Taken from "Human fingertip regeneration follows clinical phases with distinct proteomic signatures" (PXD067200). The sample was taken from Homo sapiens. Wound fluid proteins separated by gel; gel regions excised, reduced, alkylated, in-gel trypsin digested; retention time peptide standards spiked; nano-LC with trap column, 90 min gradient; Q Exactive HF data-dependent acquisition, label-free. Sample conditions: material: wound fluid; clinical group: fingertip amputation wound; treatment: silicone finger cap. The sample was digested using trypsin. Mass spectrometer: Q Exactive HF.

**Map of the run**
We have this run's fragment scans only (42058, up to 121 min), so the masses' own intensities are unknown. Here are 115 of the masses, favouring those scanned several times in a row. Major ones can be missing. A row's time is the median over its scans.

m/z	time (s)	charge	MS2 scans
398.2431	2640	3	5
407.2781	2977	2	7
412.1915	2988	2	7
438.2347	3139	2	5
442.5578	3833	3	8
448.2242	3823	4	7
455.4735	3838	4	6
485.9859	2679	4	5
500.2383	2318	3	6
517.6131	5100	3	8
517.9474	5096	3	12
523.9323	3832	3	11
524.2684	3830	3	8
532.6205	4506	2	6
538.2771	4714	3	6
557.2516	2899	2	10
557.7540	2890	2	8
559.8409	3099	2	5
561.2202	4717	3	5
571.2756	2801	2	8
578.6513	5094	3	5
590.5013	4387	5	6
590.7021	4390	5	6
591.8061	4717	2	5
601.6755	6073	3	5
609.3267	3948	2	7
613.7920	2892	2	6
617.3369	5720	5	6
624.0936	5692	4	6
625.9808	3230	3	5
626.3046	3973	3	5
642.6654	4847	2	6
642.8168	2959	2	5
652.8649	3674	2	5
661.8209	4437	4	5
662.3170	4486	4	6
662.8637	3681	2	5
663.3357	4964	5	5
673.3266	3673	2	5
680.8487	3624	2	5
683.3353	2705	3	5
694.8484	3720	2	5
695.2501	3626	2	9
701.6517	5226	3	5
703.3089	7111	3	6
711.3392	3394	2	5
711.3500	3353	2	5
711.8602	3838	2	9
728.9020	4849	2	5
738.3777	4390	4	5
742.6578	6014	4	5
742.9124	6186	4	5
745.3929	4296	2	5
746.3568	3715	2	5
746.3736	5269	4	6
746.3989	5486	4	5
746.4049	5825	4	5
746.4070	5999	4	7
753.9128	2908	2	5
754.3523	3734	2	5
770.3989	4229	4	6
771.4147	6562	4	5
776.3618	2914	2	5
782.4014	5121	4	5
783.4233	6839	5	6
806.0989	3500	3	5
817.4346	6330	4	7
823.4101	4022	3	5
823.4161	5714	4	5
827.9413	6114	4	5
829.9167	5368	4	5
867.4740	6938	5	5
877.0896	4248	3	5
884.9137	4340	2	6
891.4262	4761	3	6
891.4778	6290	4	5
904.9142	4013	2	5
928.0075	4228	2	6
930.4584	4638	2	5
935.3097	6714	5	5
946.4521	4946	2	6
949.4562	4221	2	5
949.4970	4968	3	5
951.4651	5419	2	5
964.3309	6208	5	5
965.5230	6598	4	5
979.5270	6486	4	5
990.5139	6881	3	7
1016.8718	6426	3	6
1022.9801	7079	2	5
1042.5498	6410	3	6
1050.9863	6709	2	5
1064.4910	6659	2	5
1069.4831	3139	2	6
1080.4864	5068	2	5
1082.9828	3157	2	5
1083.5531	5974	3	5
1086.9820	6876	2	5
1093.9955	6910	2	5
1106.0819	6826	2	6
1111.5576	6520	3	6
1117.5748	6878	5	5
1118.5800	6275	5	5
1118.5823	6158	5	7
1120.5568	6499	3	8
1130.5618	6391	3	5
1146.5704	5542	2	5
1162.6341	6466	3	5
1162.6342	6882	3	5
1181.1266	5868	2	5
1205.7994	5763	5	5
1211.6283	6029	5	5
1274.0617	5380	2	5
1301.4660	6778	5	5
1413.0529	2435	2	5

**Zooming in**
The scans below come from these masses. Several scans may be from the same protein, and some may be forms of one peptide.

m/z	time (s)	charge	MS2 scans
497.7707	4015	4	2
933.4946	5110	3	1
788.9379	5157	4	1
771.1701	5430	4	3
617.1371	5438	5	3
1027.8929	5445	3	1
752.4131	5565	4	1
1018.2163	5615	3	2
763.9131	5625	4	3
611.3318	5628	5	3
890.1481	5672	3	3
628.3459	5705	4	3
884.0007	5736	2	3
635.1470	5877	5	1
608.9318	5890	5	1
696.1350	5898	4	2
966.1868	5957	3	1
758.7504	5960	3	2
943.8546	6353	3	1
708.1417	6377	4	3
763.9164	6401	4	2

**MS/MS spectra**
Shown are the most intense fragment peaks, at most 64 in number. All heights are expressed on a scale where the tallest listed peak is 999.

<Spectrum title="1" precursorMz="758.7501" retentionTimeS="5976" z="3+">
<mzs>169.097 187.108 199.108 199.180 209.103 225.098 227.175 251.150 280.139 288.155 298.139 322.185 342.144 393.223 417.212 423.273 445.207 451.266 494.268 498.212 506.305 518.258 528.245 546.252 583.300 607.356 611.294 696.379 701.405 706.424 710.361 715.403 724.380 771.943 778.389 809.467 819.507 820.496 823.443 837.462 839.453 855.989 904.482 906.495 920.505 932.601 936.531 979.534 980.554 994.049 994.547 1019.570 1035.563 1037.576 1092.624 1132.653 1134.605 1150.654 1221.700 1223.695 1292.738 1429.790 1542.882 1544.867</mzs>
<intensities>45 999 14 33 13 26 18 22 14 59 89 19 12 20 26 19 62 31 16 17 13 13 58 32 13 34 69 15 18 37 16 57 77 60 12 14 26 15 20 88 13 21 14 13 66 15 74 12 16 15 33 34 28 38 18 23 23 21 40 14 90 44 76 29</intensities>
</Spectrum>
Peaks accounted for:
ion	m/z
y2-H2O	169.097
y2	187.108
internal TP	199.108
a2	199.180
internal AH	209.103
internal SH	225.098
b2	227.175
internal HL	251.150
internal AAH	280.139
y3	288.155
internal PAE	298.139
internal AHL	322.185
internal LAAH	393.223
y4-H2O	417.212
a4	423.273
internal PAEF	445.207
b4	451.266
internal LSHC(cam)	498.212
y5-H2O	546.252
a5	583.300
b5	611.294
b13(2+)	715.403
b6	724.380
b14(2+)	771.943
a7	809.467
b7	837.462
b16(2+)	855.989
b17(2+)	920.505
b8	936.531
b18(2+)	994.049
b18(2+) M+1	994.547
b9-H2O	1019.570
b19-H2O(2+)	1035.563
b9	1037.576
b10-H2O	1132.653
b10	1150.654
b11	1221.700
b12	1292.738
b13	1429.790
b14	1542.882
First choice: LLSHC(cam)LLVTLAAHLPAEFTPA
Reliability: 99%
Source protein: Hemoglobin subunit alpha (HBA1, P69905) (or a close relative)

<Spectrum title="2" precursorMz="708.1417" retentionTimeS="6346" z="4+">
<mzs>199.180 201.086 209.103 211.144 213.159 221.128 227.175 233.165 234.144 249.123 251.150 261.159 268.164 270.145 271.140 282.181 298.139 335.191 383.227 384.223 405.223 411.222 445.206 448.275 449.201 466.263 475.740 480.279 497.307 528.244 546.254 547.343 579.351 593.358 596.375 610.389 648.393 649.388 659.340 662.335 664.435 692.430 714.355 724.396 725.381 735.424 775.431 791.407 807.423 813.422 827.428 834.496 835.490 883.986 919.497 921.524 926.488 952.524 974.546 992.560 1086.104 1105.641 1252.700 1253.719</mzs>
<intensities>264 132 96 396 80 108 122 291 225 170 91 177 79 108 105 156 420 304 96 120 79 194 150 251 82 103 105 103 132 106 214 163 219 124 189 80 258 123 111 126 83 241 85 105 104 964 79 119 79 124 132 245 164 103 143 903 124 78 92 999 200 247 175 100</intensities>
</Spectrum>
Peaks accounted for:
ion	m/z
internal AE	201.086
internal HA	209.103
b2	211.144
internal VL	213.159
internal FT-CO	221.128
internal FL-CO	233.165
y2	234.144
internal FT	249.123
internal FL	261.159
internal PAV	268.164
internal TPA	270.145
b3	282.181
internal PAE	298.139
y3	335.191
a4	383.227
internal PAVH	405.223
b4	411.222
internal PAEF	445.206
y4	448.275
internal AEFT	449.201
internal PAEFT	546.254
y5	547.343
y6	648.393
b6	659.340
y21(3+)	724.396
b14(2+)	725.381
y7	735.424
b8	827.428
y8	834.496
y17(2+)	883.986
b17(2+)	919.497
y9	921.524
b9	926.488
y18(2+)	952.524
y10-H2O	974.546
y10	992.560
y21(2+)	1086.104
y11	1105.641
y12	1252.700
First choice: LPAEFTPAVHASLDKFLASVSTVLTSK
Reliability: 99%
Source protein: Hemoglobin subunit alpha (HBA1, P69905) (or a close relative)

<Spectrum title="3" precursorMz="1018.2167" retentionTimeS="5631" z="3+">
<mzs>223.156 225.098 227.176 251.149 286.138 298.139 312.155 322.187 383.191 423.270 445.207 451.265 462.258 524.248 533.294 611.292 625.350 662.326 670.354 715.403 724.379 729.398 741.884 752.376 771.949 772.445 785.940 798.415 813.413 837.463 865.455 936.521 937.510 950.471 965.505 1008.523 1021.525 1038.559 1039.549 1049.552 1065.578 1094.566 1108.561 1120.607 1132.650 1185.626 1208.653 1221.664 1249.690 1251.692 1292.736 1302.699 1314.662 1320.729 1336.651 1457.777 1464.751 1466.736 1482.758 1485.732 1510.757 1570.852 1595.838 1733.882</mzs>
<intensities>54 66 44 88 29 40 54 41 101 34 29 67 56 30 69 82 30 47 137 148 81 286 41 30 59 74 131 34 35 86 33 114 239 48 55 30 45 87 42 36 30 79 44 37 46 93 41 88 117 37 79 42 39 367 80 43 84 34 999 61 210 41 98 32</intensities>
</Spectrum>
Relative to scan 1, the neutral mass is about 778.40 Da heavier. Recurring here: scan 1's b2, b4, b5, b6, b7 and b8.
Peaks accounted for:
ion	m/z
internal HL-CO	223.156
internal SH	225.098
b2	227.176
internal HL	251.149
internal PAE	298.139
internal AHL	322.187
a4	423.270
internal PAEF	445.207
b4	451.265
y4	462.258
y5	533.294
b5	611.292
b11(2+)	625.350
y6	670.354
b6	724.379
b13(2+)	729.398
y14(2+)	741.884
b14(2+)	785.940
y15(2+)	798.415
b7	837.463
b8	936.521
y9	937.510
y10-NH3	1021.525
y10	1038.559
b19-H2O(2+)	1049.552
b9	1065.578
y11	1185.626
y23(2+)	1221.664
b11	1249.690
b23-H2O(2+)	1251.692
a12	1292.736
b12-H2O	1302.699
y12	1314.662
b12	1320.729
b13	1457.777
y14-H2O	1464.751
y14	1482.758
b14	1570.852
y15	1595.838
First choice: LLSHC(cam)LLVT(fo)LAAHLPAEFTPAVHASLDK
Reliability: 80%
Competing matches: something unlisted 20%
Source protein: Hemoglobin subunit alpha (HBA1, P69905) (or a close relative), if the peptide is right

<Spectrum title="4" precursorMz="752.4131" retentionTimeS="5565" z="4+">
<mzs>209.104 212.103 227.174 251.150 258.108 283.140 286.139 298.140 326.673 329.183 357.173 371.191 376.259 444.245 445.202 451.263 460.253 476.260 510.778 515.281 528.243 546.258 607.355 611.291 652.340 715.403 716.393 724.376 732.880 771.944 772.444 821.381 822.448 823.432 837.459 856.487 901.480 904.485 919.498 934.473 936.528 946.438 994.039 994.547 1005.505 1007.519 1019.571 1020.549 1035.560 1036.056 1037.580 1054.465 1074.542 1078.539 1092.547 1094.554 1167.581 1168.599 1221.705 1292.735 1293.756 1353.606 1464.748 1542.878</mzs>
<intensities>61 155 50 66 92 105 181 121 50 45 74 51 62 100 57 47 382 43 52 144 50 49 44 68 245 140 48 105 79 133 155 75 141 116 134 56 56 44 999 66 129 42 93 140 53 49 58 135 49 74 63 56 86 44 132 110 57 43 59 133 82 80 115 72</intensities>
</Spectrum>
Against scan 1, the neutral mass is about 732.39 Da heavier. Recurring here: scan 1's b8, b9, b11, b12, b13(2+), b14, b14(2+) and b18(2+). Moved by the same mass: scan 1's y2 to 919.498 (y9 here), y3 to 1020.549 (y10 here).
Peaks accounted for:
ion	m/z
internal AH	209.104
b2	227.174
internal HL	251.150
internal PAE	298.140
y6(2+)	326.673
y4	444.245
b4	451.263
y9(2+)	460.253
internal PAVHA	476.260
y10(2+)	510.778
y5	515.281
internal PAEFT	546.258
b5	611.291
y6	652.340
b13(2+)	715.403
b6	724.376
y14(2+)	732.880
b14(2+)	771.944
b14(2+) M+1	772.444
y8	822.448
b7	837.459
y9-H2O	901.480
y9	919.498
b8	936.528
b18(2+)	994.039
b18(2+) M+1	994.547
b9-H2O	1019.571
y10	1020.549
b19-H2O(2+)	1035.560
y20(2+)	1036.056
b9	1037.580
b11	1221.705
b12	1292.735
y14	1464.748
b14	1542.878
First choice: LLSHC(cam)LLVTLAAHLPAEFTPAVHASLD(-h2o)K
Reliability: 70%
Competing matches: LLSHC(cam)LLVTLAAHLPAEFTPAVHAS(-h2o)LDK 15%
Source protein: Hemoglobin subunit alpha (HBA1, P69905) (or a close relative)

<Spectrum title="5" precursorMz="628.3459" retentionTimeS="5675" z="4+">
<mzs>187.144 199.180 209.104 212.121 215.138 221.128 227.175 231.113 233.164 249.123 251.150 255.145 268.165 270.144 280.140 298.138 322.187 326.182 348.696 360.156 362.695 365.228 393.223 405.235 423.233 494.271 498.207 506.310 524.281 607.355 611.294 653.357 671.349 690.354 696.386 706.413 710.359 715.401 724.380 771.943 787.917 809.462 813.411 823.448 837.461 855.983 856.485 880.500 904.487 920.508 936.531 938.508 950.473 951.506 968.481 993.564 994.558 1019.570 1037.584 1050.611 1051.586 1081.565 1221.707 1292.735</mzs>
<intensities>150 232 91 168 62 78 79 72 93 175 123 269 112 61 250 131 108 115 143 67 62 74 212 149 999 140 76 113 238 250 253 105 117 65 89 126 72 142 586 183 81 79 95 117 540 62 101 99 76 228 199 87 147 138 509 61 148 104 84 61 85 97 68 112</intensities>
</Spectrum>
Relative to scan 1, this peptide measures about 236.13 Da heavier. The peaks in common include scan 1's b8, b9, b11, b12, b13(2+), b14(2+), b16(2+) and b17(2+). Moved by the same mass: scan 1's y2 to 423.233 (y4 here), y3 to 524.281 (y5 here).
Peaks accounted for:
ion	m/z
internal TL-CO	187.144
a2	199.180
internal AH	209.104
y4(2+)	212.121
internal TL	215.138
internal FT-CO	221.128
b2	227.175
internal FT-H2O	231.113
internal FT	249.123
internal HL	251.150
y2	255.145
internal PAV	268.165
internal TPA	270.144
internal AAH	280.140
internal PAE	298.138
internal AHL	322.187
y3	326.182
b6(2+)	362.695
internal LAAH	393.223
y4	423.233
y5	524.281
b5	611.294
y6	671.349
a6	696.386
b13(2+)	715.401
b6	724.380
b14(2+)	771.943
y15(2+)	787.917
b7	837.461
b16(2+)	855.983
b16(2+) M+1	856.485
b17(2+)	920.508
b8	936.531
y9-H2O	950.473
y9	968.481
b9-H2O	1019.570
b9	1037.584
y10	1081.565
b11	1221.707
b12	1292.735
First choice: LLSHC(cam)LLVTLAAHLPAEFTPAVH
Reliability: 99%
Source protein: Hemoglobin subunit alpha (HBA1, P69905) (or a close relative)

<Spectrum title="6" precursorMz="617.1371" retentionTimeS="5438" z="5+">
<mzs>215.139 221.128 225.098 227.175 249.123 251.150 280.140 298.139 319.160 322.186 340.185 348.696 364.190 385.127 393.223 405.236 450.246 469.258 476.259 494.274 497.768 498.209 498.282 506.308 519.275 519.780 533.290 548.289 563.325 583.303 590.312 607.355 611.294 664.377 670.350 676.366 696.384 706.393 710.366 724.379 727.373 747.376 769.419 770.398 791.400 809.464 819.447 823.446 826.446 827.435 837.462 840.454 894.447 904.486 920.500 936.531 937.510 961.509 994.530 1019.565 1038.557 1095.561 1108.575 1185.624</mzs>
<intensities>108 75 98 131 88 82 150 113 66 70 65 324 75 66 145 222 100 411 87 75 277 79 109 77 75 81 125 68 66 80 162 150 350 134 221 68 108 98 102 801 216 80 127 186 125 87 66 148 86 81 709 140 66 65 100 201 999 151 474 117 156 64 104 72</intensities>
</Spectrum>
Against scan 5, this peptide measures about 571.29 Da heavier. Recurring here: that scan's b2, b5, b6, b7 and b8.
Peaks accounted for:
ion	m/z
internal TL	215.139
internal FT-CO	221.128
internal SH	225.098
b2	227.175
internal FT	249.123
internal HL	251.150
internal AAH	280.140
internal AHL	322.186
internal SHC(cam)	385.127
internal LAAH	393.223
y9(2+)	469.258
internal PAVHA	476.259
internal LSHC(cam)	498.209
y10(2+)	519.780
y5	533.290
a5	583.303
b5	611.294
y6	670.350
a6	696.384
b13-H2O(2+)	706.393
b6	724.379
y7	769.419
y14(2+)	770.398
a7	809.464
b7-H2O	819.447
b7	837.462
y8	840.454
b8	936.531
y9	937.510
b9-H2O	1019.565
y10	1038.557
y11	1185.624
First choice: LLSHC(cam)LLVTLAAHLPAE(cam)FTPAVHASLDK
Reliability: 55%
Competing matches: LLSHC(cam)LLVTLAAH(cam)LPAEFTPAVHASLDK 10%; LLSHC(cam)LLVTLAAHLPAEFTPAVHASLD(cam)K 5%; something unlisted 30%
Source protein: Hemoglobin subunit alpha (HBA1, P69905) (or a close relative), if the peptide is right

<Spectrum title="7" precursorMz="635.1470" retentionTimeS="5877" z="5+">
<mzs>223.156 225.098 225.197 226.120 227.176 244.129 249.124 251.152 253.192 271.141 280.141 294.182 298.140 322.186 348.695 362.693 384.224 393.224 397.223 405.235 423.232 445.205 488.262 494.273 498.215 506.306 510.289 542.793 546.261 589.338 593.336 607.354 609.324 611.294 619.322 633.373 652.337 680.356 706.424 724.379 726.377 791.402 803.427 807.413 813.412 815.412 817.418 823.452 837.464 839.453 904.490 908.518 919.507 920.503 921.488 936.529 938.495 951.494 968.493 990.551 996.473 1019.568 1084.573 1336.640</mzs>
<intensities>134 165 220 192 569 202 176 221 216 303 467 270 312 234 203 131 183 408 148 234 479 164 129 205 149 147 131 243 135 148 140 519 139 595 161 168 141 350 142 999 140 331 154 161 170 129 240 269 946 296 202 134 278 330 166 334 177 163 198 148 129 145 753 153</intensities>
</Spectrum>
Compared with scan 5, the neutral mass is about 661.34 Da heavier. Shared peaks include that scan's b2, b5, b6, b6(2+), b7, b8 and b17(2+). Moved by the same mass, divided by the ion's charge: that scan's y4 to 1084.573 (y10 here), y4(2+) to 542.793 (y10(2+) here).
Peaks accounted for:
ion	m/z
b2	227.176
internal AAH	280.141
y2	294.182
internal PAE	298.140
internal AHL	322.186
b6(2+)	362.693
internal LAAH	393.224
internal PAEF	445.205
y9(2+)	494.273
internal LSHC(cam)	498.215
b9-H2O(2+)	510.289
y10(2+)	542.793
y5	609.324
b5	611.294
y6	680.356
b6	724.379
y15(2+)	815.412
y7	817.418
b7	837.464
b17(2+)	920.503
b8	936.529
b9-H2O	1019.568
y10	1084.573
First choice: LLSHC(cam)LLVTLAAHLPAEFTPAVHASLDKF
Reliability: 90%
Source protein: Hemoglobin subunit alpha (HBA1, P69905) (or a close relative)

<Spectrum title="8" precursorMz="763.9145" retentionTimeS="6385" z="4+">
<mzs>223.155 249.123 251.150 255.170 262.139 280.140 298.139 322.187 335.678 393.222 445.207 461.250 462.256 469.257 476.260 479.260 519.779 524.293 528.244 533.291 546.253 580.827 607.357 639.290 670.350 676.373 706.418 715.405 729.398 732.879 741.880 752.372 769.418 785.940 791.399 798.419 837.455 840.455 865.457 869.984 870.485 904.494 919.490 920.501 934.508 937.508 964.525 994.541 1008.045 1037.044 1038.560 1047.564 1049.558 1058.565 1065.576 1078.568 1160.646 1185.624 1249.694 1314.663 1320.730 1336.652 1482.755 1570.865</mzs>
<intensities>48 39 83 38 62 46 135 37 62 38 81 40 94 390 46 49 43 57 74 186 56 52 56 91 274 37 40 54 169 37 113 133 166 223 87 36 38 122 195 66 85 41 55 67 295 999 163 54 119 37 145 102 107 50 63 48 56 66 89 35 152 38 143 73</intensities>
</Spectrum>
Peaks accounted for:
ion	m/z
internal HL-CO	223.155
internal FT	249.123
internal HL	251.150
b2	255.170
y2	262.139
internal AAH	280.140
internal PAE	298.139
internal AHL	322.187
y6(2+)	335.678
internal LAAH	393.222
internal PAEF	445.207
b4-H2O	461.250
y4	462.256
y9(2+)	469.257
internal PAVHA	476.260
b4	479.260
y10(2+)	519.779
b14(3+)	524.293
y5	533.291
internal PAEFT	546.253
b10-H2O(2+)	580.827
b5	639.290
y6	670.350
b13(2+)	729.398
y14-H2O(2+)	732.879
y14(2+)	741.880
b6	752.372
y7	769.418
b14(2+)	785.940
y15(2+)	798.419
y8	840.455
b7	865.457
b16(2+)	869.984
b16(2+) M+1	870.485
y9-H2O	919.490
b17(2+)	934.508
y9	937.508
b8	964.525
b18(2+)	1008.045
y10	1038.560
b9-H2O	1047.564
b19-H2O(2+)	1049.558
b19(2+)	1058.565
b9	1065.576
b10-H2O	1160.646
y11	1185.624
b11	1249.694
y12	1314.663
b12	1320.730
y14	1482.755
b14	1570.865
First choice: (fo)-LLSHC(cam)LLVTLAAHLPAEFTPAVHASLDK
Reliability: 65%
Competing matches: LLS(fo)HC(cam)LLVTLAAHLPAEFTPAVHASLDK 20%; something unlisted 15%
Source protein: Hemoglobin subunit alpha (HBA1, P69905) (or a close relative)

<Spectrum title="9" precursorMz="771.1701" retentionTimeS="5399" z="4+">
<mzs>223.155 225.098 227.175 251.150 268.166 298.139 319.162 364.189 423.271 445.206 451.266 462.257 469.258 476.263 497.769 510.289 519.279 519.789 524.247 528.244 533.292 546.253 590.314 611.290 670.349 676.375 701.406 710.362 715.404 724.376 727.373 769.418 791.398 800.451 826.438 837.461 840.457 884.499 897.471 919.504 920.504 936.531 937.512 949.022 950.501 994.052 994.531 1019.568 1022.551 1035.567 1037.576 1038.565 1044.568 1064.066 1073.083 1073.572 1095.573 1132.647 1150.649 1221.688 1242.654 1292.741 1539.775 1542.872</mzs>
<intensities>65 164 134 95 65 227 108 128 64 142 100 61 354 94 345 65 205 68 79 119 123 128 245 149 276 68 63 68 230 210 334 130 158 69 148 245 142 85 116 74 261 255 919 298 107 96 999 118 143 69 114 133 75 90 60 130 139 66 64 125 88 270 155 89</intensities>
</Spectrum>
Peaks accounted for:
ion	m/z
internal HL-CO	223.155
internal SH	225.098
b2	227.175
internal HL	251.150
internal PAV	268.166
internal PAE	298.139
y2	319.162
y6(2+)	364.189
a4	423.271
internal PAEF	445.206
b4	451.266
internal PAVHA	476.263
y9(2+)	497.769
b9-H2O(2+)	510.289
y4	519.279
internal PAEFT	546.253
y5	590.314
b5	611.290
b13(2+)	715.404
b6	724.376
y6	727.373
y7	826.438
b7	837.461
y8	897.471
b17(2+)	920.504
b8	936.531
b18(2+)	994.052
y9	994.531
b9-H2O	1019.568
b19-H2O(2+)	1035.567
b9	1037.576
b19(2+)	1044.568
y20(2+)	1073.572
y10	1095.573
b10-H2O	1132.647
b10	1150.649
b11	1221.688
y11	1242.654
b12	1292.741
y14	1539.775
b14	1542.872
First choice: LLSHC(cam)LLVTLAAHLPAEFTPAVHASLD(cam)K
Reliability: 50%
Competing matches: LLSHC(cam)LLVTLAAHLPAEFTPAVH(cam)ASLDK 15%; LLSHC(cam)LLVTLAAHLPAEFTPAVHASLDK(cam) 10%; something unlisted 25%
Source protein: Hemoglobin subunit alpha (HBA1, P69905) (or a close relative), if the peptide is right

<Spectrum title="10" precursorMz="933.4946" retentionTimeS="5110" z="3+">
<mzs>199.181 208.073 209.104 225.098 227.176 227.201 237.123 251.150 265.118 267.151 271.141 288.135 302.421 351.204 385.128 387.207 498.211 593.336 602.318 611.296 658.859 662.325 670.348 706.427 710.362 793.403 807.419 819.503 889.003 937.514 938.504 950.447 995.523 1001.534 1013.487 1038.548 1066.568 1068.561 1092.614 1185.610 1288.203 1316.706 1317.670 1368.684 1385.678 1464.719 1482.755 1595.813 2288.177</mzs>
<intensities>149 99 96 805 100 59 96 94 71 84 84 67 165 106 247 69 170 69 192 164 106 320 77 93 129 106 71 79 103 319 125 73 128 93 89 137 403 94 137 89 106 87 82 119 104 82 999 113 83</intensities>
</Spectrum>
Peaks accounted for:
ion	m/z
internal LL-CO	199.181
internal AH	209.104
b2	225.098
internal LL	227.176
internal HL	251.150
y5(2+)	267.151
b3	385.128
internal C(cam)LL	387.207
b4	498.211
b11(2+)	602.318
b5	611.296
b12(2+)	658.859
y6	670.348
b6	710.362
b7-H2O	793.403
b15(2+)	807.419
y9	937.514
b9	995.523
y10	1038.548
b10	1066.568
y11	1185.610
b12	1316.706
b25-H2O(2+)	1317.670
y13-NH3	1368.684
y14	1482.755
y15	1595.813
First choice: SHC(cam)LLVTLAAHLPAEFTPAVHASLDK
Reliability: 99%
Source protein: Hemoglobin subunit alpha (HBA1, P69905) (or a close relative)

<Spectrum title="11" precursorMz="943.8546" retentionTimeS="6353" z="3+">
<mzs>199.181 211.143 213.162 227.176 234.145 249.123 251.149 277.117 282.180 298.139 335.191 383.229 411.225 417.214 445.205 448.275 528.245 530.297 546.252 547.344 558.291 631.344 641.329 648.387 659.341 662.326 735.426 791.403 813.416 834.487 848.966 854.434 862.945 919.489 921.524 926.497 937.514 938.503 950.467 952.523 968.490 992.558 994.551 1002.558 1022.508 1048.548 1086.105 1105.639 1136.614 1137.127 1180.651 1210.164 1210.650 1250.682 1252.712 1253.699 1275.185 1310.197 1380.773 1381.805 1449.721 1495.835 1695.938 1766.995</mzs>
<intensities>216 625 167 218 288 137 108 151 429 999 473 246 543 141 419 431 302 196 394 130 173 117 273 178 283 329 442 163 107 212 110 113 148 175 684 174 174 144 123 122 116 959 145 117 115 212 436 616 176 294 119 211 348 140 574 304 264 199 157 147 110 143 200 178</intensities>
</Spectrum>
Same neutral mass as scan 2, at another charge and at about the same time. The peaks in common include that scan's y7, y8, y9, y10, y11, y12, y18(2+) and y21(2+).
Peaks accounted for:
ion	m/z
b2	211.143
y2	234.145
internal FT	249.123
internal EF	277.117
b3	282.180
internal PAE	298.139
y3	335.191
a4	383.229
b4	411.225
internal FTPA	417.214
internal PAEF	445.205
y4	448.275
a5	530.297
internal PAEFT	546.252
y5	547.344
b5	558.291
a6	631.344
b6-H2O	641.329
y6	648.387
b6	659.341
y7	735.426
y8	834.487
b16-NH3(2+)	854.434
b16(2+)	862.945
b17(2+)	919.489
y9	921.524
b9	926.497
y18(2+)	952.523
y10	992.558
y21(2+)	1086.105
y11	1105.639
y22(2+)	1136.614
y23(2+)	1210.164
y12	1252.712
y25(2+)	1310.197
b14	1449.721
y14	1495.835
y16	1695.938
y17	1766.995
First choice: LPAEFTPAVHASLDKFLASVSTVLTSK
Reliability: 99%
Source protein: Hemoglobin subunit alpha (HBA1, P69905) (or a close relative)

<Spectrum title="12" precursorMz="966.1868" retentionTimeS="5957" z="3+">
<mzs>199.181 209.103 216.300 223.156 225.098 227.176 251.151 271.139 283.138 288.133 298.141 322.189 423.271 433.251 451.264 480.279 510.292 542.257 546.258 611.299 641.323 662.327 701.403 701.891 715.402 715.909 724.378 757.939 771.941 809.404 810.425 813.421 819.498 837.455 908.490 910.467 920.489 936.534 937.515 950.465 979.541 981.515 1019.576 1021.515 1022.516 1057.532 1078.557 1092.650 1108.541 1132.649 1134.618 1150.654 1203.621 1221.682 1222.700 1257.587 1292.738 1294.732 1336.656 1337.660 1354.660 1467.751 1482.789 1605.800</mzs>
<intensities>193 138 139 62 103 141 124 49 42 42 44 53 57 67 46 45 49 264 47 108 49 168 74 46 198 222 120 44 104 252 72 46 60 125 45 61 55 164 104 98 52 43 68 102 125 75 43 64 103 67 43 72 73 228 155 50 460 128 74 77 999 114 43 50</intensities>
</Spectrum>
Compared with scan 7, this peptide measures about 275.16 Da lighter. Recurring here: that scan's b2, b5, b6, b7 and b8. Shifted by that mass: scan 7's y7 to 542.257 (y5 here), y10 to 809.404 (y8 here).
Peaks accounted for:
ion	m/z
a2	199.181
internal AH	209.103
internal HL-CO	223.156
internal SH	225.098
b2	227.176
internal HL	251.151
internal PAE	298.141
internal AHL	322.189
a4	423.271
b4-H2O	433.251
b4	451.264
b9-H2O(2+)	510.292
y5	542.257
internal PAEFT	546.258
b5	611.299
y6	641.323
b13(2+)	715.402
b13(2+) M+1	715.909
b6	724.378
b14(2+)	771.941
y8	809.404
b7	837.455
y9	910.467
b8	936.534
b9-H2O	1019.576
y10	1057.532
b10-H2O	1132.649
y22-H2O(2+)	1134.618
b10	1150.654
b11	1221.682
y12	1257.587
b12	1292.738
y13-H2O	1336.656
y13-H2O M+1	1337.660
y13	1354.660
y14	1467.751
First choice: LLSHC(cam)LLVTLAAHLPAEFTPAVHASLD
Reliability: 99%
Source protein: Hemoglobin subunit alpha (HBA1, P69905) (or a close relative)

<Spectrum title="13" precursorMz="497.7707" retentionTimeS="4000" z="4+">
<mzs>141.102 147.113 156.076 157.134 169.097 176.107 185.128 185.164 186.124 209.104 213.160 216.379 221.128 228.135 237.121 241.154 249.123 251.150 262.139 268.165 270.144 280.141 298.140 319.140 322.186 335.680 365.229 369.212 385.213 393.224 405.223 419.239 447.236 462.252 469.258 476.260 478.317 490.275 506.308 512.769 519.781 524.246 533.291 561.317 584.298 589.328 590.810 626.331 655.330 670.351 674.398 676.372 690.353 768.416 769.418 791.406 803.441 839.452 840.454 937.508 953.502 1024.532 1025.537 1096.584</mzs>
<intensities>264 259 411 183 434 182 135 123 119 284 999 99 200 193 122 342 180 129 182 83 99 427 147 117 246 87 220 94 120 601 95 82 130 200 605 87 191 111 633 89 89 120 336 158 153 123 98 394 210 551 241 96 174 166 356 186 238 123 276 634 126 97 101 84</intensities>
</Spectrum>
Compared with scan 10, the neutral mass is about 810.41 Da lighter. Recurring here: scan 10's y6 and y9. Moved by the same mass: that scan's b12 to 506.308 (b5 here).
Peaks accounted for:
ion	m/z
y1	147.113
a2	157.134
b2	185.128
y2	262.139
internal PAV	268.165
internal TPA	270.144
internal AAH	280.141
internal PAE	298.140
internal AHL	322.186
y6(2+)	335.680
a4	365.229
internal TPAV	369.212
y7(2+)	385.213
b4	393.224
internal PAVH	405.223
internal AHLP	419.239
y4	462.252
y9(2+)	469.258
internal PAVHA	476.260
b5	506.308
y10(2+)	519.781
y5	533.291
y6	670.351
b7	674.398
y7	769.418
b8	803.441
y8	840.454
y9	937.508
First choice: LAAHLPAEFTPAVHASLDK
Reliability: 99%
Source protein: Hemoglobin subunit alpha (HBA1, P69905) (or a close relative)

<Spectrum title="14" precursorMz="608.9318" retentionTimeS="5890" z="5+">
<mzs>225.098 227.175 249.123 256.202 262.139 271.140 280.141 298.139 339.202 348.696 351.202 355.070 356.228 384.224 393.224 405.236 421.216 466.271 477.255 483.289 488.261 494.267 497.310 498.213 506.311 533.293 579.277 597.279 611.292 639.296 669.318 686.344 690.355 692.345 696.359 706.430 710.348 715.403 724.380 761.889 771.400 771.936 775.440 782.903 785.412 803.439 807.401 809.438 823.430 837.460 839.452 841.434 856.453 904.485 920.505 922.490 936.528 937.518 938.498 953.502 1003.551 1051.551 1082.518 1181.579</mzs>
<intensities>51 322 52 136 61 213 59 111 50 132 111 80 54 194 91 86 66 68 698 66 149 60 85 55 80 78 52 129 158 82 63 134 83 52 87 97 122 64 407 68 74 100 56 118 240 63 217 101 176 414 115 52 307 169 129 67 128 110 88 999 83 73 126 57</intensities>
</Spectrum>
Compared with scan 7, this peptide measures about 131.08 Da lighter. Recurring here: scan 7's b2, b5, b6, b7, b8 and b17(2+). Shifted by that mass, divided by the ion's charge: that scan's y7 to 686.344 (y6 here), y10 to 953.502 (y9 here), y10(2+) to 477.255 (y9(2+) here).
Peaks accounted for:
ion	m/z
internal SH	225.098
b2	227.175
internal FT	249.123
y2	262.139
internal AAH	280.141
internal PAE	298.139
internal LAAH	393.224
internal PAVH(ox)	421.216
y9(2+)	477.255
internal LSHC(cam)	498.213
y5	533.293
b5	611.292
y6-NH3	669.318
y6	686.344
y13-H2O(2+)	692.345
b13(2+)	715.403
b6	724.380
b14(2+)	771.936
y7	785.412
b7	837.460
y8	856.453
b17(2+)	920.505
b8	936.528
y9	953.502
First choice: LLSHC(cam)LLVTLAAHLPAEFTPAVH(ox)ASLDK
Reliability: 90%
Source protein: Hemoglobin subunit alpha (HBA1, P69905) (or a close relative)

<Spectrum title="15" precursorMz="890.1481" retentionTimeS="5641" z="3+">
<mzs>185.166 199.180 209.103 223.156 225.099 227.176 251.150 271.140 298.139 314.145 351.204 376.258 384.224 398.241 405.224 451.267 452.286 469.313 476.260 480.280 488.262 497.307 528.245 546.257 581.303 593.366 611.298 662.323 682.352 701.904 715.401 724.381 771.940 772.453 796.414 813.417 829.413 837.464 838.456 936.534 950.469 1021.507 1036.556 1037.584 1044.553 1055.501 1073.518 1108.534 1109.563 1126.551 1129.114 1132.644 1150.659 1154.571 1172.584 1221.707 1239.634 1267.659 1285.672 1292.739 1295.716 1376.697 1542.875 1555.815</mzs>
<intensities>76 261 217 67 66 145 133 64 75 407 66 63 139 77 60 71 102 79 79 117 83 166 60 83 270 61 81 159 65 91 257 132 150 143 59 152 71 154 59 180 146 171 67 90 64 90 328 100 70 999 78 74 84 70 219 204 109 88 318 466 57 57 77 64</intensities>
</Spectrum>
Relative to scan 5, this peptide measures about 158.07 Da heavier. Recurring here: scan 5's b6, b7, b8, b9, b11, b12, b13(2+) and b14(2+). Moved by the same mass: that scan's y4 to 581.303 (y6 here), y5 to 682.352 (y7 here), y6 to 829.413 (y8 here), y9 to 1126.551 (y11 here), y10 to 1239.634 (y12 here).
Peaks accounted for:
ion	m/z
a2	199.180
internal AH	209.103
internal HL-CO	223.156
internal SH	225.099
b2	227.176
internal HL	251.150
internal PAE	298.139
y3	314.145
internal PAVH	405.224
b4	451.267
internal PAVHA	476.260
internal PAEFT	546.257
y6	581.303
b5	611.298
y7	682.352
b13(2+)	715.401
b6	724.381
b14(2+)	771.940
y8	829.413
b7	837.464
b8	936.534
b9	1037.584
b19(2+)	1044.553
y11-H2O	1108.534
y11	1126.551
b10-H2O	1132.644
b10	1150.659
b11	1221.707
y12	1239.634
b12	1292.739
y13	1376.697
b14	1542.875
First choice: LLSHC(cam)LLVTLAAHLPAEFTPAVHAS
Reliability: 99%
Source protein: Hemoglobin subunit alpha (HBA1, P69905) (or a close relative)

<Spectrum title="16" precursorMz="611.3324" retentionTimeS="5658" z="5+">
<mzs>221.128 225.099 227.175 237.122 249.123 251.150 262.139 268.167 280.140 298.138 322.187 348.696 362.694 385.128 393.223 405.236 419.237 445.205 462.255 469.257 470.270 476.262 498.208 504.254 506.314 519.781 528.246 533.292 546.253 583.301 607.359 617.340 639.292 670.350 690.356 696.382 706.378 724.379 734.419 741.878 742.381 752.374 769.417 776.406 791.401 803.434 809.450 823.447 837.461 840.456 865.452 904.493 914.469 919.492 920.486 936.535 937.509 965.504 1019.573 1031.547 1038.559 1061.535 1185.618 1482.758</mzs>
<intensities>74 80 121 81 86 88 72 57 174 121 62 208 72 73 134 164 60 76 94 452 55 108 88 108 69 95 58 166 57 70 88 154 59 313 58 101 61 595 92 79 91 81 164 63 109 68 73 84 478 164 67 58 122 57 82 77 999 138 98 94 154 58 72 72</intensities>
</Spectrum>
Peaks accounted for:
ion	m/z
internal FT-CO	221.128
internal SH	225.099
b2	227.175
internal FT	249.123
internal HL	251.150
y2	262.139
internal PAV	268.167
internal AAH	280.140
internal PAE	298.138
internal AHL	322.187
b6(2+)	362.694
internal SHC(cam)	385.128
internal LAAH	393.223
b7(2+)	419.237
internal PAEF	445.205
y4	462.255
y9(2+)	469.257
internal PAVHA	476.262
y10(2+)	519.781
y5	533.292
internal PAEFT	546.253
y6	670.350
a6	696.382
y20(3+)	706.378
b6	724.379
y14(2+)	741.878
y14(2+) M+1	742.381
y7	769.417
b7	837.461
y8	840.456
y9-H2O	919.492
y9-NH3	920.486
b8	936.535
y9	937.509
y10	1038.559
y11	1185.618
y14	1482.758
First choice: LLSHC(cam)LLVT(fo)LAAHLPAEFTPAVHASLDK
Reliability: 50%
Competing matches: something unlisted 50%
Source protein: Hemoglobin subunit alpha (HBA1, P69905) (or a close relative), if the peptide is right

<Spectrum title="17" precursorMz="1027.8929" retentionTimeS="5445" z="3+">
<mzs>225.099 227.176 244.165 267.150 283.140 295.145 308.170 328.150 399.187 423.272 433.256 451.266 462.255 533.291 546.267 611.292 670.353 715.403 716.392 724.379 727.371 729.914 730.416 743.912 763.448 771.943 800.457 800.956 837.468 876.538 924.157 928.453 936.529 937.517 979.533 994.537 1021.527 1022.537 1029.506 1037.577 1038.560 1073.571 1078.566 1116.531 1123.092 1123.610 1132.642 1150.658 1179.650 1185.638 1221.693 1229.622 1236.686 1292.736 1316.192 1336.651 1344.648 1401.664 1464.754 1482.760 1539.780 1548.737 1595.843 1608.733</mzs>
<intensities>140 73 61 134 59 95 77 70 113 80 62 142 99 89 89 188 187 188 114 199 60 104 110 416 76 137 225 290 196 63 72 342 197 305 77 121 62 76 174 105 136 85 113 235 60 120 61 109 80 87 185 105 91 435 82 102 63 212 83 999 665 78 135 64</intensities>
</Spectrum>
Against scan 14, this peptide measures about 41.03 Da heavier. The peaks in common include that scan's b2, b5, b6, b7, b8 and y5.
Peaks accounted for:
ion	m/z
internal SH	225.099
b2	227.176
y5(2+)	267.150
internal H(cam)L	308.170
a4	423.272
b4-H2O	433.256
b4	451.266
y4	462.255
y5	533.291
b5	611.292
y6	670.353
b6	724.379
b13(2+)	743.912
b14(2+)	800.457
b14(2+) M+1	800.956
b7	837.468
b8	936.529
y9	937.517
y10-NH3	1021.527
b18(2+)	1022.537
b9	1037.577
y10	1038.560
y20(2+)	1073.571
y21(2+)	1123.092
b10-H2O	1132.642
b10	1150.658
y22(2+)	1179.650
y11	1185.638
b11	1221.693
b12	1292.736
y24(2+)	1316.192
y14-H2O	1464.754
y14	1482.760
y15	1595.843
First choice: LLSHC(cam)LLVTLAAH(cam)LPAEFTPAVHASLDK
Reliability: 75%
Competing matches: something unlisted 25%
Source protein: Hemoglobin subunit alpha (HBA1, P69905) (or a close relative), if the peptide is right

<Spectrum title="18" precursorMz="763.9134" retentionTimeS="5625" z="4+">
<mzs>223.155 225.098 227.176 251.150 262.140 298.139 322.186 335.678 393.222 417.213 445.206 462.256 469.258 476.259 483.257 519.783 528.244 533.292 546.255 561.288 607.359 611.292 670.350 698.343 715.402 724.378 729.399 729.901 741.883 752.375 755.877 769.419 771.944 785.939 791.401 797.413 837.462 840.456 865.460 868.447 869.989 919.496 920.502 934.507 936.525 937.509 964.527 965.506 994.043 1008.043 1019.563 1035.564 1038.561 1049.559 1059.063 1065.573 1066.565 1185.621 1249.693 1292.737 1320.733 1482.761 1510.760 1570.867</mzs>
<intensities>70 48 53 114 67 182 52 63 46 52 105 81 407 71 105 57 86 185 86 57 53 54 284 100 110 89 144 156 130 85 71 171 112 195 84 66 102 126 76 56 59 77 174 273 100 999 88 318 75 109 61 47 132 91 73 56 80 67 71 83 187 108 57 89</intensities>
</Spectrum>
Against scan 14, the neutral mass is about 12.00 Da heavier. Shared peaks include scan 14's b2, b5, b6, b7, b8, y2 and y5.
Peaks accounted for:
ion	m/z
internal HL-CO	223.155
internal SH	225.098
b2	227.176
internal HL	251.150
y2	262.140
internal PAE	298.139
internal AHL	322.186
y6(2+)	335.678
internal LAAH	393.222
internal FTPA	417.213
internal PAEF	445.206
y4	462.256
y9(2+)	469.258
internal PAVHA	476.259
y10(2+)	519.783
y5	533.292
internal PAEFT	546.255
b5	611.292
y6	670.350
b6	724.378
b13(2+)	729.399
b13(2+) M+1	729.901
y14(2+)	741.883
y7	769.419
b14(2+)	785.939
b7	837.462
y8	840.456
b16(2+)	869.989
y9-H2O	919.496
b17(2+)	934.507
b8	936.525
y9	937.509
b18(2+)	1008.043
y10	1038.561
b19-H2O(2+)	1049.559
y20(2+)	1059.063
b9	1065.573
y11	1185.621
b11	1249.693
a12	1292.737
b12	1320.733
y14	1482.761
b14	1570.867
First choice: LLSHC(cam)LLVT(fo)LAAHLPAEFTPAVHASLDK
Reliability: 75%
Competing matches: LLS(fo)HC(cam)LLVTLAAHLPAEFTPAVHASLDK 10%; something unlisted 15%
Source protein: Hemoglobin subunit alpha (HBA1, P69905) (or a close relative)

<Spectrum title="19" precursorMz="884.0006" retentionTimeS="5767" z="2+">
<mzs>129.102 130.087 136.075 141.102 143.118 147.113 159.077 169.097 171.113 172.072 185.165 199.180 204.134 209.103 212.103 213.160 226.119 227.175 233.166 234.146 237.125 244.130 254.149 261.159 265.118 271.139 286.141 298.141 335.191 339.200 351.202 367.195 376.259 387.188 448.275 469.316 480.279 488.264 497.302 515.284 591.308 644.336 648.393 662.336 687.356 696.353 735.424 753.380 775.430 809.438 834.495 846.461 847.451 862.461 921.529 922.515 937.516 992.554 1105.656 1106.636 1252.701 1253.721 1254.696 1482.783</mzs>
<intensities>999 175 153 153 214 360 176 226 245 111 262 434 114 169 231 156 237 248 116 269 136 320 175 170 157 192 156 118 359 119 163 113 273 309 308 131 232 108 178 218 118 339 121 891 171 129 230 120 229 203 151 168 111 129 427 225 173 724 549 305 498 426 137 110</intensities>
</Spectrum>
Compared with scan 2, this peptide measures about 1062.55 Da lighter. The peaks in common include that scan's y4, y6, y7, y8, y9, y10, y11 and y12.
Peaks accounted for:
ion	m/z
y1-H2O	129.102
y1-NH3	130.087
y1	147.113
b2	159.077
y2	234.146
b3-H2O	254.149
y3	335.191
b4	387.188
y4	448.275
y10-NH3(2+)	488.264
b5	515.284
b6-H2O	644.336
y6	648.393
y7	735.424
b7	775.430
y8	834.495
b8	846.461
y9	921.529
y10	992.554
y11	1105.656
y12	1252.701
First choice: ASLDKFLASVSTVLTSK
Reliability: 99%
Source protein: Hemoglobin subunit alpha (HBA1, P69905) (or a close relative)

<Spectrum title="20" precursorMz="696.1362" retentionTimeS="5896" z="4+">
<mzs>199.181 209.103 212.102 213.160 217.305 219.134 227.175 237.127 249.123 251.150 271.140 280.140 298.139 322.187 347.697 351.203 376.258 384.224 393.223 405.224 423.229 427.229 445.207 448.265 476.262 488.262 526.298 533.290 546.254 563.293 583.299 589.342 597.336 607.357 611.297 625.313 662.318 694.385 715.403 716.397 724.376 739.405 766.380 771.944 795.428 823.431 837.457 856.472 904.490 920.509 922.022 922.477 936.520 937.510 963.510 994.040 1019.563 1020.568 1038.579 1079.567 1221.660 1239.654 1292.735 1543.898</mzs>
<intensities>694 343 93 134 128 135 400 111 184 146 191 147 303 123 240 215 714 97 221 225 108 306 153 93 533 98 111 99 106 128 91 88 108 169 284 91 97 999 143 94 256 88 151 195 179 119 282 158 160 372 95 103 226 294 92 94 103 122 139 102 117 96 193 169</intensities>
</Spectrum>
Compared with scan 15, this peptide measures about 113.09 Da heavier. Recurring here: scan 15's b2, b5, b6, b7, b8, b12, b13(2+) and b14(2+). Shifted by that mass: scan 15's y3 to 427.229 (y4 here), y6 to 694.385 (y7 here), y7 to 795.428 (y8 here).
Peaks accounted for:
ion	m/z
a2	199.181
internal AH	209.103
internal LV	213.160
y2	219.134
b2	227.175
internal FT	249.123
internal HL	251.150
internal AAH	280.140
internal PAE	298.139
internal AHL	322.187
y7(2+)	347.697
internal LAAH	393.223
internal PAVH	405.224
y4	427.229
internal PAEF	445.207
internal PAVHA	476.262
y5	526.298
internal PAEFT	546.254
internal PAVHAS	563.293
a5	583.299
y6	597.336
b5	611.297
y7	694.385
b13(2+)	715.403
b6	724.376
b14(2+)	771.944
y8	795.428
y23(3+)	823.431
b7	837.457
b17(2+)	920.509
b8	936.520
b18(2+)	994.040
b9-H2O	1019.563
y20-H2O(2+)	1020.568
b12	1292.735
First choice: LLSHC(cam)LLVTLAAHLPAEFTPAVHASL
Reliability: 99%
Source protein: Hemoglobin subunit alpha (HBA1, P69905) (or a close relative)

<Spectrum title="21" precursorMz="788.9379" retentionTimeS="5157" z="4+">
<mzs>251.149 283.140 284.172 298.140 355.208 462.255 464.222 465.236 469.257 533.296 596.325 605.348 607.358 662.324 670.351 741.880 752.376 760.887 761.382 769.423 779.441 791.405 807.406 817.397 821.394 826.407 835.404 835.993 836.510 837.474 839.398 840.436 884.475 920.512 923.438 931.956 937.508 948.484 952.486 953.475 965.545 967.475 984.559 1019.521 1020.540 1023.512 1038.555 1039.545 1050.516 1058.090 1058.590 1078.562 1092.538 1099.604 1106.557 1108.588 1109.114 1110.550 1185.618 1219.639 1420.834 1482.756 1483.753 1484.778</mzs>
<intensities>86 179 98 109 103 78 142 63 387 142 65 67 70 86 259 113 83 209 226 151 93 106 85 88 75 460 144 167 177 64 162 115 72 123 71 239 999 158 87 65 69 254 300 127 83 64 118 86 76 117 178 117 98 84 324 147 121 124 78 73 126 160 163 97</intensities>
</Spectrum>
Relative to scan 10, this peptide measures about 354.26 Da heavier. The peaks in common include scan 10's y6, y9, y10, y11 and y14. Shifted by that mass, divided by the ion's charge: that scan's b10 to 1420.834 (b13 here), b11(2+) to 779.441 (b14(2+) here), b12(2+) to 835.993 (b15(2+) here), b15(2+) to 984.559 (b18(2+) here).
Peaks accounted for:
ion	m/z
internal PAE	298.140
y4	462.255
y9(2+)	469.257
y5	533.296
y6	670.351
y14(2+)	741.880
y7	769.423
b14(2+)	779.441
b15(2+)	835.993
y9	937.508
b18(2+)	984.559
y10-H2O	1020.540
y10	1038.555
b19(2+)	1058.090
b19(2+) M+1	1058.590
b20-H2O(2+)	1099.604
y11	1185.618
b13	1420.834
y14	1482.756
y14 M+1	1483.753
First choice: KLLSHC(cam)LLVTLAAHLPAEFTPAVHASLDK
Reliability: 90%
Source protein: Hemoglobin subunit alpha (HBA1, P69905) (or a close relative)

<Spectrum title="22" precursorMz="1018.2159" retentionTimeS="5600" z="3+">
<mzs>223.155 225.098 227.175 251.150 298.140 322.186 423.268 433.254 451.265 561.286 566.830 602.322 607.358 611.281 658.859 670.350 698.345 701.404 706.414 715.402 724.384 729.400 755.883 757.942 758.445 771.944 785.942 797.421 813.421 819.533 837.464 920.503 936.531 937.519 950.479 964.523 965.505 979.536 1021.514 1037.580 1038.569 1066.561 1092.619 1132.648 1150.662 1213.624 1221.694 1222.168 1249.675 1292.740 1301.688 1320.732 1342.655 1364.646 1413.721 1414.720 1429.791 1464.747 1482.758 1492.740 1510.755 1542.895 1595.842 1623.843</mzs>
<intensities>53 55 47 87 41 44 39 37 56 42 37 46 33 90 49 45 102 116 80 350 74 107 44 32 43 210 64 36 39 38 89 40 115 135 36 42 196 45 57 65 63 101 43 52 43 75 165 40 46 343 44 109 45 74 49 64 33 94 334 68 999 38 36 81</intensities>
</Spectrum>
Compared with scan 14, the neutral mass is about 12.00 Da heavier. Shared peaks include that scan's b2, b6, b7, b8, b13(2+), b14(2+) and b17(2+). Moved by the same mass: scan 14's y6 to 698.345, y7 to 797.421, y9 to 965.505.
Peaks accounted for:
ion	m/z
internal HL-CO	223.155
internal SH	225.098
b2	227.175
internal HL	251.150
internal PAE	298.140
internal AHL	322.186
a4	423.268
b4-H2O	433.254
b4	451.265
y5	561.286
b10-H2O(2+)	566.830
y6	698.345
b13(2+)	715.402
b6	724.384
y14(2+)	755.883
b14(2+)	771.944
y7	797.421
b7	837.464
b17(2+)	920.503
b8	936.531
y9	965.505
b9	1037.580
y10	1066.561
b10-H2O	1132.648
b10	1150.662
y11	1213.624
b11	1221.694
b12	1292.740
y24(2+)	1301.688
y12	1342.655
y13	1413.721
y13 M+1	1414.720
b13	1429.791
y14-H2O	1492.740
y14	1510.755
b14	1542.895
y15	1623.843
First choice: LLSHC(cam)LLVTLAAHLPAEFTPAVHAS(fo)LDK
Reliability: 85%
Competing matches: something unlisted 15%
Source protein: Hemoglobin subunit alpha (HBA1, P69905) (or a close relative)

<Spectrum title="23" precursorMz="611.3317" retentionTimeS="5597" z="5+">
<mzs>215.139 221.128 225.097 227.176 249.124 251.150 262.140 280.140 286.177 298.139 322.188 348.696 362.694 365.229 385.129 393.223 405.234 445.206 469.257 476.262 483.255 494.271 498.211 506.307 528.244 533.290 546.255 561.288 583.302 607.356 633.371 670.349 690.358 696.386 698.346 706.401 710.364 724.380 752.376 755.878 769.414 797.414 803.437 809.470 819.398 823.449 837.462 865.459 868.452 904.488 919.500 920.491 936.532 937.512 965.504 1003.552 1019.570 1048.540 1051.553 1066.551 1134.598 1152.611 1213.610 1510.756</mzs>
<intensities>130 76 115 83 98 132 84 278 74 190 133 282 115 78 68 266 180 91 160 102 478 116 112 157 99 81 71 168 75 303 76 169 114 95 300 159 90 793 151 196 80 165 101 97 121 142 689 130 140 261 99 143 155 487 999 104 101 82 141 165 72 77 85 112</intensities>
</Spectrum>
Peaks accounted for:
ion	m/z
internal TL	215.139
internal FT-CO	221.128
internal SH	225.097
b2	227.176
internal FT	249.124
internal HL	251.150
y2	262.140
internal AAH	280.140
internal TLA	286.177
internal PAE	298.139
internal AHL	322.188
b6(2+)	362.694
internal SHC(cam)	385.129
internal LAAH	393.223
internal PAEF	445.206
internal PAVHA	476.262
y9(2+)	483.255
internal LSHC(cam)	498.211
internal PAEFT	546.255
y5	561.288
a6	696.386
y6	698.346
b13-H2O(2+)	706.401
b6	724.380
y14(2+)	755.878
y7	797.414
a7	809.470
b7	837.462
y8	868.452
b8	936.532
y9	965.504
b9-H2O	1019.570
y10-H2O	1048.540
y10	1066.551
y11	1213.610
y14	1510.756
First choice: LLSHC(cam)LLVTLAAHLPAEFTPAVHAS(fo)LDK
Reliability: 35%
Competing matches: something unlisted 65%
Source protein: Hemoglobin subunit alpha (HBA1, P69905) (or a close relative), if the peptide is right

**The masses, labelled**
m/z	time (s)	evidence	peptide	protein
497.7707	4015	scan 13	LAAHLPAEFTPAVHASLDK	HBA1 (or a close relative)
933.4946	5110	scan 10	SHC(cam)LLVTLAAHLPAEFTPAVHASLDK	HBA1 (or a close relative)
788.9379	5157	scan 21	KLLSHC(cam)LLVTLAAHLPAEFTPAVHASLDK	HBA1 (or a close relative)
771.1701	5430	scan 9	LLSHC(cam)LLVTLAAHLPAEFTPAVHASLD(cam)K (only a guess)	HBA1 (or a close relative), if the peptide is right
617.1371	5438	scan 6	LLSHC(cam)LLVTLAAHLPAE(cam)FTPAVHASLDK (uncertain)	HBA1 (or a close relative), if the peptide is right
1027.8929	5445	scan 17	LLSHC(cam)LLVTLAAH(cam)LPAEFTPAVHASLDK (uncertain)	HBA1 (or a close relative), if the peptide is right
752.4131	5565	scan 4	LLSHC(cam)LLVTLAAHLPAEFTPAVHASLD(-h2o)K (site uncertain)	HBA1 (or a close relative)
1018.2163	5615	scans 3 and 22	LLSHC(cam)LLVTLAAHLPAEFTPAVHAS(fo)LDK	HBA1 (or a close relative)
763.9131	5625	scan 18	LLSHC(cam)LLVT(fo)LAAHLPAEFTPAVHASLDK (site uncertain)	HBA1 (or a close relative)
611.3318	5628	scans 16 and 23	LLSHC(cam)LLVT(fo)LAAHLPAEFTPAVHASLDK (only a guess)	HBA1 (or a close relative), if the peptide is right
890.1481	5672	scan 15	LLSHC(cam)LLVTLAAHLPAEFTPAVHAS	HBA1 (or a close relative)
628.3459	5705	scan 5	LLSHC(cam)LLVTLAAHLPAEFTPAVH	HBA1 (or a close relative)
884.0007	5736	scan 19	ASLDKFLASVSTVLTSK	HBA1 (or a close relative)
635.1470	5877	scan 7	LLSHC(cam)LLVTLAAHLPAEFTPAVHASLDKF	HBA1 (or a close relative)
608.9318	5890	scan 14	LLSHC(cam)LLVTLAAHLPAEFTPAVH(ox)ASLDK	HBA1 (or a close relative)
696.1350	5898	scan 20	LLSHC(cam)LLVTLAAHLPAEFTPAVHASL	HBA1 (or a close relative)
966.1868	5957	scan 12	LLSHC(cam)LLVTLAAHLPAEFTPAVHASLD	HBA1 (or a close relative)
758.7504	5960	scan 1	LLSHC(cam)LLVTLAAHLPAEFTPA	HBA1 (or a close relative)
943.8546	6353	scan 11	LPAEFTPAVHASLDKFLASVSTVLTSK	HBA1 (or a close relative)
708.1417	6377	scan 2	LPAEFTPAVHASLDKFLASVSTVLTSK	HBA1 (or a close relative)
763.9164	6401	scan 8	(fo)-LLSHC(cam)LLVTLAAHLPAEFTPAVHASLDK (site uncertain)	HBA1 (or a close relative)

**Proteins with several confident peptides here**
- Scans 1, 2, 4, 5, 7, 8, 10, 11, 12, 13, 14, 15, 18, 19, 20, 21 and 22: 12 peptides of Hemoglobin subunit alpha (HBA1, P69905). These scans cover residues 100-140 of its 142 residues. Scans 3, 6, 9, 16, 17 and 23 may belong here too.